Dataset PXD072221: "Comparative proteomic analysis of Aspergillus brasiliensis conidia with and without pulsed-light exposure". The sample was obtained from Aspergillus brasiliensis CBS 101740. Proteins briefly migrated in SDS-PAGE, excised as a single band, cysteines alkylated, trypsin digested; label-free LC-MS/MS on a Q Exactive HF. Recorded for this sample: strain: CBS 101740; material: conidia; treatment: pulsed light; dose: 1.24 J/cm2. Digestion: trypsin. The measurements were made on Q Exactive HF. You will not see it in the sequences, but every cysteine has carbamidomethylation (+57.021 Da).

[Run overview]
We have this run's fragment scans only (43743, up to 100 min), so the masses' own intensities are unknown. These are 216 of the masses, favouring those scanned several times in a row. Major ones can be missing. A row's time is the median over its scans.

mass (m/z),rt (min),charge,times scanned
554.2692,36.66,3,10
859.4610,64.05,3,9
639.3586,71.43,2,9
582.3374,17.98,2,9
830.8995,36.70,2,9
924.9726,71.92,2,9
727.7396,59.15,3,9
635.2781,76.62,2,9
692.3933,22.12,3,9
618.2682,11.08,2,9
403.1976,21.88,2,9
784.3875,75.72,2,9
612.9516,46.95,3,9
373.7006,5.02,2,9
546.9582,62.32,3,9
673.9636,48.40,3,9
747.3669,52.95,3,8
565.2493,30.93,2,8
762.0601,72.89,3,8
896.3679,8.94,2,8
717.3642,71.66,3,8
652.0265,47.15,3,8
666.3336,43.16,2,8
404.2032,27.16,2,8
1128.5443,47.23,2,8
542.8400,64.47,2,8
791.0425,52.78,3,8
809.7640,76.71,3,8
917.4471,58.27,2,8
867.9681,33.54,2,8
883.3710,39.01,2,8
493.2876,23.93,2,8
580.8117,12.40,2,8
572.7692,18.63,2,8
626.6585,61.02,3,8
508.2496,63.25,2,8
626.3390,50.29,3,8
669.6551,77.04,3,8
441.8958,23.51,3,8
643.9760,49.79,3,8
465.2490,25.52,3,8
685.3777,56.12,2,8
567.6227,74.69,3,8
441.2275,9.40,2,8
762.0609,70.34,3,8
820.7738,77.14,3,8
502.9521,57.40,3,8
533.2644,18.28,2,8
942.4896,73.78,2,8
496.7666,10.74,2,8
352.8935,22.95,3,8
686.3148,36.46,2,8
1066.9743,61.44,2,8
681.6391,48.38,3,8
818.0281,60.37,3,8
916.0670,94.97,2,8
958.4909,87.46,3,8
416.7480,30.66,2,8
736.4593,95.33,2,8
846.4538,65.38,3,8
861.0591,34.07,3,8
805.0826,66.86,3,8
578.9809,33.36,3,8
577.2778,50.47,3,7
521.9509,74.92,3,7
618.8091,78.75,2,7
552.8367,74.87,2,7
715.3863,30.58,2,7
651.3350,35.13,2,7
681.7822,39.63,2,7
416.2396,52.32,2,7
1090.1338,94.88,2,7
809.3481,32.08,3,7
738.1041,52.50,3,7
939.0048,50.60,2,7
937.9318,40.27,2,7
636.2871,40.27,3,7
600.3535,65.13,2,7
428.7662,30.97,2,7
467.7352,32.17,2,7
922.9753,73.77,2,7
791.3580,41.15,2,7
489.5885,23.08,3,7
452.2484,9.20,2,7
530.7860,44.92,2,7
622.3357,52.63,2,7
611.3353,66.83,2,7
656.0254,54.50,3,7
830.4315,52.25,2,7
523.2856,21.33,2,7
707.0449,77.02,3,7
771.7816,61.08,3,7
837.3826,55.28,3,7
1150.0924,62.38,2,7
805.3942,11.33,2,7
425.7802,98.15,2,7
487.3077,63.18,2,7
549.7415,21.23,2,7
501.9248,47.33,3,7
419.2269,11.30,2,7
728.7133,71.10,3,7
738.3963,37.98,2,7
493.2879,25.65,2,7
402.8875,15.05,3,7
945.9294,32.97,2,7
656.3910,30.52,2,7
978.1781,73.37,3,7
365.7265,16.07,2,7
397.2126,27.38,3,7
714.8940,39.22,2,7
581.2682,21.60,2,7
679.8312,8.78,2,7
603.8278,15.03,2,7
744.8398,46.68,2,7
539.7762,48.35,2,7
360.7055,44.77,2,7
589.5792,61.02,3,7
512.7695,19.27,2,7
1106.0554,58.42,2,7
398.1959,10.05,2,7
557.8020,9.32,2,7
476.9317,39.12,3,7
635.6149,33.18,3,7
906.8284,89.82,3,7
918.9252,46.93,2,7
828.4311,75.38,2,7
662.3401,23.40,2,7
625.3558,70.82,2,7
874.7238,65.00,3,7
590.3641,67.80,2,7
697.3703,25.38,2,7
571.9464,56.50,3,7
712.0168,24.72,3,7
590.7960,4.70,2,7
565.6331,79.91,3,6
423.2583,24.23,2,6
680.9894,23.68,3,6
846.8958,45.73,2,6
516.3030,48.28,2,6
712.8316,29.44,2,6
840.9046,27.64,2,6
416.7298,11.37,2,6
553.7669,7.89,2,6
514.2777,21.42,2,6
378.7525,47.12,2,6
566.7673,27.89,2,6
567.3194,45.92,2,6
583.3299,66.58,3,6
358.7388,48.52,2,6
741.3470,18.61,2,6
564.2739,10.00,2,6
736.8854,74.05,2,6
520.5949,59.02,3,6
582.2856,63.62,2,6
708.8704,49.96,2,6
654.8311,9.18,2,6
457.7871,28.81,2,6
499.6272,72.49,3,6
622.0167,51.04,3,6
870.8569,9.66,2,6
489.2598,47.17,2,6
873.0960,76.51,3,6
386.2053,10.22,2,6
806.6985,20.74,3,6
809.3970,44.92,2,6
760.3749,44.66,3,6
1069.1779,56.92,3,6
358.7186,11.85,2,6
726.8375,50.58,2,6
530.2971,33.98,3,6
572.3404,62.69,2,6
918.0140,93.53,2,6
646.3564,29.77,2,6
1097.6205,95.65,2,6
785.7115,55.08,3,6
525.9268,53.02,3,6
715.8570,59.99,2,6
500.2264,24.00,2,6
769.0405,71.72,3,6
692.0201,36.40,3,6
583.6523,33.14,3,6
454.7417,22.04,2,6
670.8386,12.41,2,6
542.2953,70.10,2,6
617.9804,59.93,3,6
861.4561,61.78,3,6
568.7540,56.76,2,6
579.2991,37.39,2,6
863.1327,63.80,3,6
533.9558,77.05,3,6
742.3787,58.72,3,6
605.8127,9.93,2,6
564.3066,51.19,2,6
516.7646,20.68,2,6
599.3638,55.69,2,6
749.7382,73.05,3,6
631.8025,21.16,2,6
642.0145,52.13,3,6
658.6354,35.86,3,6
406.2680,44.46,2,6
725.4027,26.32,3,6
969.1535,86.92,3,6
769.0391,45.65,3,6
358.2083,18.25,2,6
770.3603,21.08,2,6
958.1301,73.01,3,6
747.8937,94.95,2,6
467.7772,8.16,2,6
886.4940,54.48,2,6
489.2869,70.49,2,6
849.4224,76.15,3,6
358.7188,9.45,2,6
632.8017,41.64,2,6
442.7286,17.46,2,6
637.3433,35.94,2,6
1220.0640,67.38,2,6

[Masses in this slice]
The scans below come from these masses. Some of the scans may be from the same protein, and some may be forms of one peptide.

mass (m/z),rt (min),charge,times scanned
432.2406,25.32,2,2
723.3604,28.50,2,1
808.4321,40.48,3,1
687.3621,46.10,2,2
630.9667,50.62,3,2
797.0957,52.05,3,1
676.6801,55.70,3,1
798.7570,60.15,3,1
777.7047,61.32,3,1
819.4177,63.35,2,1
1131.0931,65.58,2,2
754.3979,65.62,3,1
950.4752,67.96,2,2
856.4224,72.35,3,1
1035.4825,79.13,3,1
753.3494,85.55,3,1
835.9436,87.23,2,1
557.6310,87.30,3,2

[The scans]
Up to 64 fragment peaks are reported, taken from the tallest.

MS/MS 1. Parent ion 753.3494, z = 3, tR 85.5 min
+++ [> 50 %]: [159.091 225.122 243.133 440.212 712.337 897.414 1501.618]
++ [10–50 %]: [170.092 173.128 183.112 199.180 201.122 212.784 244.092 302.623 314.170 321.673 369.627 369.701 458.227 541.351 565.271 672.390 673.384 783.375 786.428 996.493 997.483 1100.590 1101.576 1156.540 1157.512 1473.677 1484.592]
Assignment: [Acetyl]-SLASGVSITDECVNAFNEFR
Probability correct: 0.99
Labelled peaks:
m/z 565.271: y4
m/z 712.337: y5
m/z 783.375: y6
m/z 897.414: y7
m/z 996.493: y8
m/z 1156.540: y9
m/z 1501.618: y12
m/z 243.133: b2
m/z 314.170: b3
m/z 458.227: b5
m/z 1484.592: y12-NH3
m/z 225.122: b2-H2O
m/z 440.212: b5-H2O
m/z 173.128: internal SI-CO
m/z 183.112: internal SI-H2O
m/z 201.122: internal SI
m/z 244.092: internal NE

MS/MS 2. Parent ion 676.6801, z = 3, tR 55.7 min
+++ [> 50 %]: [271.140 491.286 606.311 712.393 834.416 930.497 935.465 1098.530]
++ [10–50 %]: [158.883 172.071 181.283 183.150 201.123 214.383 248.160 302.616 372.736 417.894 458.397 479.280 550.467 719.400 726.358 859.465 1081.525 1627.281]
Assignment: KVVDVGNFAYTDLDGSVTK
Probability correct: 0.99
Labelled peaks:
m/z 248.160: y2
m/z 491.286: y5
m/z 606.311: y6
m/z 719.400: y7
m/z 834.416: y8
m/z 935.465: y9
m/z 1098.530: y10
m/z 712.393: b7
m/z 859.465: b8
m/z 930.497: b9
m/z 1081.525: y10-NH3
m/z 172.071: internal GN
m/z 201.123: internal VT
m/z 271.140: internal VGN

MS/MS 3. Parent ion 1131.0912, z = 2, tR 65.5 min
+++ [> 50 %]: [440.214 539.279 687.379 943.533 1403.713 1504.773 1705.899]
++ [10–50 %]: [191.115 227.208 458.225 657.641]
Assignment: [Acetyl]-SVQTVSITPFTDQKPGTSGLR
Probability correct: 0.90
Labelled peaks:
m/z 687.379: y7
m/z 943.533: y9
m/z 1504.773: y14
m/z 458.225: b4
m/z 440.214: b4-H2O
m/z 539.279: b5-H2O

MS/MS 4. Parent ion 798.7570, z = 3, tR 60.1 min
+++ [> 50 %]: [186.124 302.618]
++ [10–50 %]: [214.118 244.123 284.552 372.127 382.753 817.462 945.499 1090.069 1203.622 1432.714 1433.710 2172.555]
Assignment: NVTGVFATAVTEGSIQASEGGIRK with an M+2 precursor
Probability correct: 0.60
Not ruled out: another sequence or form, 0.40
Labelled peaks:
m/z 817.462: y8
m/z 945.499: y9
m/z 1432.714: y14
m/z 1090.069: y22++
m/z 214.118: b2
m/z 186.124: a2
m/z 1433.710: y14 M+1

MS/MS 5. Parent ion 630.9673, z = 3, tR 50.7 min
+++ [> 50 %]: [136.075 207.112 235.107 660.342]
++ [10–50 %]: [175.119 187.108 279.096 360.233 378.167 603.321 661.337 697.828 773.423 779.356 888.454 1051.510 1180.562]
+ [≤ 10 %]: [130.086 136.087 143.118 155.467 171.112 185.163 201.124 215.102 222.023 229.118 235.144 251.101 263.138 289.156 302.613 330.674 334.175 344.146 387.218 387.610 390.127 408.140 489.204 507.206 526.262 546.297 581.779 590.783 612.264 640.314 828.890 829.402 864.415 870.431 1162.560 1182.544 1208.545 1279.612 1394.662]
Assignment: YAVYDVEYDLGGGEGKR
Probability correct: 0.99
Labelled peaks:
m/z 175.119: y1
m/z 360.233: y3
m/z 546.297: y5
m/z 603.321: y6
m/z 660.342: y7
m/z 330.674: y7++
m/z 773.423: y8
m/z 387.218: y8++
m/z 888.454: y9
m/z 1051.510: y10
m/z 526.262: y10++
m/z 1180.562: y11
m/z 590.783: y11++
m/z 1279.612: y12
m/z 640.314: y12++
m/z 1394.662: y13
m/z 697.828: y13++
m/z 779.356: y14++
m/z 828.890: y15++
m/z 864.415: y16++
m/z 235.107: b2
m/z 334.175: b3
m/z 612.264: b5
m/z 870.431: y9-H2O
m/z 1162.560: y11-H2O
m/z 581.779: y11-H2O++
m/z 207.112: a2
m/z 143.118: internal AV-CO
m/z 171.112: internal AV
m/z 187.108: internal DV-CO
m/z 201.124: internal VE-CO
m/z 215.102: internal DV
m/z 229.118: internal VE
m/z 235.144: internal VY-CO
m/z 251.101: internal YD-CO
m/z 263.138: internal VY
m/z 279.096: internal YD
m/z 344.146: internal DVE
m/z 378.167: internal VYD
m/z 390.127: internal EYD-H2O
m/z 408.140: internal EYD
m/z 507.206: internal YDVE
m/z 136.075: imm(Y)

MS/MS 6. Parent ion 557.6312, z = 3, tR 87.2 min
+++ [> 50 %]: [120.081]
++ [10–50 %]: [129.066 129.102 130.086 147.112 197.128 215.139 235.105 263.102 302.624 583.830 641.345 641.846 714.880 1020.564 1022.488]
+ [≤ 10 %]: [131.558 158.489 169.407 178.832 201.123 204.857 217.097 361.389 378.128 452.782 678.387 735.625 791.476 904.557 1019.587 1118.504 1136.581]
Assignment: EIFDFDLIRDFLK
Probability correct: 0.99
Labelled peaks:
m/z 147.112: y1
m/z 678.387: y5
m/z 791.476: y6
m/z 904.557: y7
m/z 452.782: y7++
m/z 1019.587: y8
m/z 583.830: y9++
m/z 641.345: y10++
m/z 714.880: y11++
m/z 129.102: y1-H2O
m/z 130.086: y1-NH3
m/z 215.139: a2
m/z 235.105: internal FD-CO
m/z 263.102: internal FD
m/z 378.128: internal DFD
m/z 120.081: imm(F)
m/z 641.846: y10++ M+1

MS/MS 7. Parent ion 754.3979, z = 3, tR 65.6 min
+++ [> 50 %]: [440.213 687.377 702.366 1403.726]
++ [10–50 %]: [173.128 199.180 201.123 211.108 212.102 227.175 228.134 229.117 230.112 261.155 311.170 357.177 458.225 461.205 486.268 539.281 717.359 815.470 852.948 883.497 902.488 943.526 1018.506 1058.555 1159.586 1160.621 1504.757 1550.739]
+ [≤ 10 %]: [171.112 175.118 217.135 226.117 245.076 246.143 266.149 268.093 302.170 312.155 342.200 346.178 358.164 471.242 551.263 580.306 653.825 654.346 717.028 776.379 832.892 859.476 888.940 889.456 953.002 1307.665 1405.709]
The same neutral mass as scan 3, at another charge and at about the same time. Shared peaks include scan 3's b4, y7, y9 and y14.
Assignment: [Acetyl]-SVQTVSITPFTDQKPGTSGLR
Probability correct: 0.99
Labelled peaks:
m/z 175.118: y1
m/z 687.377: y7
m/z 815.470: y8
m/z 943.526: y9
m/z 1058.555: y10
m/z 580.306: y11++
m/z 1403.726: y13
m/z 702.366: y13++
m/z 1504.757: y14
m/z 852.948: y16++
m/z 902.488: y17++
m/z 953.002: y18++
m/z 229.117: b2
m/z 357.177: b3
m/z 458.225: b4
m/z 211.108: b2-H2O
m/z 440.213: b4-H2O
m/z 539.281: b5-H2O
m/z 201.123: a2
m/z 171.112: internal GL
m/z 212.102: internal QT-H2O
m/z 228.134: internal VQ
m/z 230.112: internal QT
m/z 302.170: internal SIT
m/z 346.178: internal TPF
m/z 461.205: internal PFTD
m/z 717.359: internal PFTDQK

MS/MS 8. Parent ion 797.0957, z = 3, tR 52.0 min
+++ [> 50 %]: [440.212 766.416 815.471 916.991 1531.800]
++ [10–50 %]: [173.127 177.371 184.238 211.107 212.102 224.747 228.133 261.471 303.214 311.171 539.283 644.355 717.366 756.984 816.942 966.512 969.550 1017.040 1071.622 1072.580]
Against scan 7, this peptide measures about 128.09 Da heavier. Moved by the same mass, divided by the ion's charge: that scan's y1 to 303.214 (y2 here), y7 to 815.471 (y8 here), y9 to 1071.622 (y10 here), y11++ to 644.355 (y12++ here), y13 to 1531.800 (y14 here).
Assignment: [Acetyl]-SVQTVSITPFTDQKPGTSGLRK
Probability correct: 0.90
Labelled peaks:
m/z 303.214: y2
m/z 815.471: y8
m/z 1071.622: y10
m/z 644.355: y12++
m/z 1531.800: y14
m/z 766.416: y14++
m/z 816.942: y15++
m/z 916.991: y17++
m/z 966.512: y18++
m/z 1017.040: y19++
m/z 1072.580: y20-NH3++
m/z 211.107: b2-H2O
m/z 440.212: b4-H2O
m/z 539.283: b5-H2O
m/z 228.133: internal VQ

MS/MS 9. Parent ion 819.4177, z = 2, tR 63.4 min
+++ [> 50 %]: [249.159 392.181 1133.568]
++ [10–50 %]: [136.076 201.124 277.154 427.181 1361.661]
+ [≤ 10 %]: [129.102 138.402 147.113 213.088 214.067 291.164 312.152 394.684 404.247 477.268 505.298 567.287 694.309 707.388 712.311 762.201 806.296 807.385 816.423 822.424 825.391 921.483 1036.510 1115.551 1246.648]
Assignment: YIDIPDVDTTTIGSK
Probability correct: 0.99
Labelled peaks:
m/z 147.113: y1
m/z 291.164: y3
m/z 404.247: y4
m/z 505.298: y5
m/z 707.388: y7
m/z 822.424: y8
m/z 921.483: y9
m/z 1036.510: y10
m/z 1133.568: y11
m/z 567.287: y11++
m/z 1246.648: y12
m/z 1361.661: y13
m/z 277.154: b2
m/z 392.181: b3
m/z 816.423: b7
m/z 129.102: y1-H2O
m/z 1115.551: y11-H2O
m/z 249.159: a2
m/z 213.088: internal PD
m/z 427.181: internal PDVD
m/z 136.076: imm(Y)

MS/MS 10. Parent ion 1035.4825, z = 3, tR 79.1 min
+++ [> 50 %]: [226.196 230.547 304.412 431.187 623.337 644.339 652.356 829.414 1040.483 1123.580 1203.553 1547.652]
Assignment: SNTQIM[Oxidation]PGGQGLLQLDNDYTGDDFSASLK with an M+3 precursor
Probability correct: 0.20
Not ruled out: SNTQIM[Oxidation]PGGQ[Deamidated]GLLQLDNDYTGDDFSASLK with an M+2 precursor, 0.15; SNTQIM[Oxidation]PGGQGLLQ[Deamidated]LDNDYTGDDFSASLK with an M+2 precursor, 0.10; another sequence or form, 0.55
Labelled peaks, assuming the first:
m/z 652.356: y6
m/z 1040.483: y10
m/z 1203.553: y11
m/z 1547.652: y14
m/z 431.187: b4

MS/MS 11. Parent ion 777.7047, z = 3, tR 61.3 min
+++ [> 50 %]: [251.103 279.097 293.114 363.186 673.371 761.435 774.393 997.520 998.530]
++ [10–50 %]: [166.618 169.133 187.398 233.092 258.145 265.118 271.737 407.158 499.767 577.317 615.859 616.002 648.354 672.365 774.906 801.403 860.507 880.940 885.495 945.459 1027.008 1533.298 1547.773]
Assignment: YDYENVDSDGANKVIATLSEK
Probability correct: 0.99
Labelled peaks:
m/z 363.186: y3
m/z 577.317: y5
m/z 648.354: y6
m/z 761.435: y7
m/z 860.507: y8
m/z 615.859: y12++
m/z 673.371: y13++
m/z 1547.773: y15
m/z 774.393: y15++
m/z 880.940: y17++
m/z 945.459: y18++
m/z 1027.008: y19++
m/z 279.097: b2
m/z 258.145: y2-H2O
m/z 251.103: a2
m/z 265.118: internal YE-CO
m/z 293.114: internal YE
m/z 407.158: internal YEN

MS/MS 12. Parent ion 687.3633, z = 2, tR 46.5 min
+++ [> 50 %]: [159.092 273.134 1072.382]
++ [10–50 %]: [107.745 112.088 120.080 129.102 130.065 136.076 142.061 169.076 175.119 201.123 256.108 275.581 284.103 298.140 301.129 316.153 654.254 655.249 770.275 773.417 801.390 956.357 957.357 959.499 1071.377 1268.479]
Assignment: LSDVWQTQQLR
Probability correct: 0.99
Labelled peaks:
m/z 175.119: y1
m/z 773.417: y6
m/z 959.499: y7
m/z 201.123: b2
m/z 316.153: b3
m/z 298.140: b3-H2O
m/z 159.092: imm(W)

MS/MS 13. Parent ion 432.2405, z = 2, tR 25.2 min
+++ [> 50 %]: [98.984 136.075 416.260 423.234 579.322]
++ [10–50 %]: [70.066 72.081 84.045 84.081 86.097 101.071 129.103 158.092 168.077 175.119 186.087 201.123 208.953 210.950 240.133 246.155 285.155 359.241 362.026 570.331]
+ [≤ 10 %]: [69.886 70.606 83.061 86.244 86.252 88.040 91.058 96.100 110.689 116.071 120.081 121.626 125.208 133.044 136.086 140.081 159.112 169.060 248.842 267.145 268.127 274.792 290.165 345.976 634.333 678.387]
Assignment: QGVYGLAR
Probability correct: 0.99
Labelled peaks:
m/z 175.119: y1
m/z 246.155: y2
m/z 359.241: y3
m/z 416.260: y4
m/z 579.322: y5
m/z 290.165: y5++
m/z 678.387: y6
m/z 186.087: b2
m/z 285.155: b3
m/z 168.077: b2-H2O
m/z 169.060: b2-NH3
m/z 267.145: b3-H2O
m/z 268.127: b3-NH3
m/z 101.071: a1
m/z 158.092: a2
m/z 423.234: p-H2O++
m/z 72.081: imm(V)
m/z 84.045: imm(Q-NH3)
m/z 86.097: imm(L/I)
m/z 136.075: imm(Y)

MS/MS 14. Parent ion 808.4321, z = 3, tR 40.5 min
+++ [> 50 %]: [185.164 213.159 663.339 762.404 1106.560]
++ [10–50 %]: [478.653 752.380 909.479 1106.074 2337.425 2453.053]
Assignment: VIATLSEKVDNKDTFVGSTVSGR
Probability correct: 0.60
Not ruled out: another sequence or form, 0.40
Labelled peaks:
m/z 663.339: y7
m/z 762.404: y8
m/z 909.479: y9
m/z 1106.074: y21++
m/z 213.159: b2
m/z 185.164: a2

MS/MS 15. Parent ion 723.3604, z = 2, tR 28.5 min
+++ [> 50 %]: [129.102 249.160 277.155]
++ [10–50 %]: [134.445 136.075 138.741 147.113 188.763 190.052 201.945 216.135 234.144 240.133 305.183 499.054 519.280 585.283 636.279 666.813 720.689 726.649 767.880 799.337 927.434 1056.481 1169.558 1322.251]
Assignment: LYIEKYESDASK
Probability correct: 0.99
Labelled peaks:
m/z 147.113: y1
m/z 234.144: y2
m/z 305.183: y3
m/z 636.279: y6
m/z 799.337: y7
m/z 927.434: y8
m/z 1056.481: y9
m/z 1169.558: y10
m/z 585.283: y10++
m/z 666.813: y11++
m/z 277.155: b2
m/z 519.280: b4
m/z 129.102: y1-H2O
m/z 216.135: y2-H2O
m/z 249.160: a2
m/z 136.075: imm(Y)

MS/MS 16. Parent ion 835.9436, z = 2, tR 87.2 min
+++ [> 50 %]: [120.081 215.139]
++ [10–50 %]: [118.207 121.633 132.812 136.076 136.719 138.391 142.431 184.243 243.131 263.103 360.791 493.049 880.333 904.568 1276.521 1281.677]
Assignment: EIFDFDLIRDFLK
Probability correct: 0.90
Labelled peaks:
m/z 904.568: y7
m/z 1281.677: y10
m/z 243.131: b2
m/z 215.139: a2
m/z 263.103: internal FD
m/z 120.081: imm(F)

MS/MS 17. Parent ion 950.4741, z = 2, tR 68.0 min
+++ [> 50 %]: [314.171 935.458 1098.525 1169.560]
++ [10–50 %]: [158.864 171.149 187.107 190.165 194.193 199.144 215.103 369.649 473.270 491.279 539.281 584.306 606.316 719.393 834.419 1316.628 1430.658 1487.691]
Against scan 2, this peptide measures about 128.08 Da lighter. Shared peaks include scan 2's y5, y6, y7, y8, y9 and y10. Moved by the same mass: scan 2's b7 to 584.306 (b6 here).
Assignment: VVDVGNFAYTDLDGSVTK
Probability correct: 0.99
Labelled peaks:
m/z 491.279: y5
m/z 606.316: y6
m/z 719.393: y7
m/z 834.419: y8
m/z 935.458: y9
m/z 1098.525: y10
m/z 1169.560: y11
m/z 1316.628: y12
m/z 1430.658: y13
m/z 1487.691: y14
m/z 199.144: b2
m/z 314.171: b3
m/z 584.306: b6
m/z 473.270: y5-H2O
m/z 171.149: a2
m/z 187.107: internal SV
m/z 215.103: internal VD

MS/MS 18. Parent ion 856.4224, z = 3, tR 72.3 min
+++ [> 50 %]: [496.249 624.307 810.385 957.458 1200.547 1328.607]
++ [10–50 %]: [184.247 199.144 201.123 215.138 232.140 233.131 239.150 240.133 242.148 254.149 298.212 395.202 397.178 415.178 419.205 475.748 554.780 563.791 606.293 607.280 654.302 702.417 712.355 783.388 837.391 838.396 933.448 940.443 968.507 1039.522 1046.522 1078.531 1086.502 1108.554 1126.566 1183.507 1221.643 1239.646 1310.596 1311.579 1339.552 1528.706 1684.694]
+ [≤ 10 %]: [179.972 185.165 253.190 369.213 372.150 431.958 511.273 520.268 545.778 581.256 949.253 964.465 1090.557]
Assignment: QKPSETPSIASIQNEFWQTYGR
Probability correct: 0.99
Labelled peaks:
m/z 232.140: y2
m/z 395.202: y3
m/z 496.249: y4
m/z 624.307: y5
m/z 810.385: y6
m/z 957.458: y7
m/z 1086.502: y8
m/z 1200.547: y9
m/z 1328.607: y10
m/z 1528.706: y12
m/z 968.507: b9
m/z 1039.522: b10
m/z 520.268: b10++
m/z 1126.566: b11
m/z 563.791: b11++
m/z 1239.646: b12
m/z 606.293: y5-H2O
m/z 607.280: y5-NH3
m/z 397.178: y6-NH3++
m/z 940.443: y7-NH3
m/z 1183.507: y9-NH3
m/z 1310.596: y10-H2O
m/z 1311.579: y10-NH3
m/z 712.355: y11-H2O++
m/z 239.150: b2-H2O
m/z 240.133: b2-NH3
m/z 654.302: b6-NH3
m/z 838.396: b8-NH3
m/z 419.205: b8-H2O++
m/z 475.748: b9-H2O++
m/z 511.273: b10-H2O++
m/z 1108.554: b11-H2O
m/z 554.780: b11-H2O++
m/z 1221.643: b12-H2O
m/z 1078.531: b19-NH3++
m/z 201.123: internal SI
m/z 242.148: internal IQ
m/z 369.213: internal PSIA
m/z 372.150: internal QNE
m/z 415.178: internal PSET

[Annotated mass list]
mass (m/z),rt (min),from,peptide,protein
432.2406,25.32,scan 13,QGVYGLAR,Phosphoglucomutase (A0A1L9UWS2)
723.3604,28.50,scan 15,LYIEKYESDASK,Phosphoglucomutase (A0A1L9UWS2)
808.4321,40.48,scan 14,VIATLSEKVDNKDTFVGSTVSGR (uncertain),"Phosphoglucomutase (A0A1L9UWS2), if the peptide is right"
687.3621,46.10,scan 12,LSDVWQTQQLR,Spermatogenesis-associated protein 20-like TRX domain-containing protein (A0A1L9UPU2)
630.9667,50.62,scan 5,YAVYDVEYDLGGGEGKR,Cofilin (A0A1L9UZQ5)
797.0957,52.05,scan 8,[Acetyl]-SVQTVSITPFTDQKPGTSGLRK,Phosphoglucomutase (A0A1L9UWS2)
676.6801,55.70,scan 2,KVVDVGNFAYTDLDGSVTK,Phosphoglucomutase (A0A1L9UWS2)
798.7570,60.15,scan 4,NVTGVFATAVTEGSIQASEGGIRK with an M+2 precursor (uncertain),"Spermatogenesis-associated protein 20-like TRX domain-containing protein (A0A1L9UPU2), if the peptide is right"
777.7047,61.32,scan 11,YDYENVDSDGANKVIATLSEK,Phosphoglucomutase (A0A1L9UWS2)
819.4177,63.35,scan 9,YIDIPDVDTTTIGSK,Phosphoglucomutase (A0A1L9UWS2)
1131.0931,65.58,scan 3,[Acetyl]-SVQTVSITPFTDQKPGTSGLR,Phosphoglucomutase (A0A1L9UWS2)
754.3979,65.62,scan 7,[Acetyl]-SVQTVSITPFTDQKPGTSGLR,Phosphoglucomutase (A0A1L9UWS2)
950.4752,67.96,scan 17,VVDVGNFAYTDLDGSVTK,Phosphoglucomutase (A0A1L9UWS2)
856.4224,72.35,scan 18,QKPSETPSIASIQNEFWQTYGR,Phosphoglucomutase (A0A1L9UWS2)
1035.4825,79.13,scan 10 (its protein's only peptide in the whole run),SNTQIM[Oxidation]PGGQGLLQLDNDYTGDDFSASLK with an M+3 precursor (only a guess),"Translocase of outer membrane 40 kDa subunit (A0A1L9UC11), if the peptide is right (rests on one peptide)"
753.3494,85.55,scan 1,[Acetyl]-SLASGVSITDECVNAFNEFR,Cofilin (A0A1L9UZQ5)
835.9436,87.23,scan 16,EIFDFDLIRDFLK,Phosphoglucomutase (A0A1L9UWS2)
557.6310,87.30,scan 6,EIFDFDLIRDFLK,Phosphoglucomutase (A0A1L9UWS2)

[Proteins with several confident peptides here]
- Scans 1 and 5: 2 peptides of Cofilin (ASPBRDRAFT_24854, A0A1L9UZQ5). These scans cover residues 2-21 and 77-93 of its 155 residues.
- Scans 2, 3, 6, 7, 8, 9, 11, 13, 15, 16, 17 and 18: 10 peptides of Phosphoglucomutase (ASPBRDRAFT_26569, A0A1L9UWS2). These scans cover residues 2-23, 156-170, 192-204, 316-323, 398-419, 425-445, 461-479 and 509-520 of its 555 residues. Scan 14 may belong here too.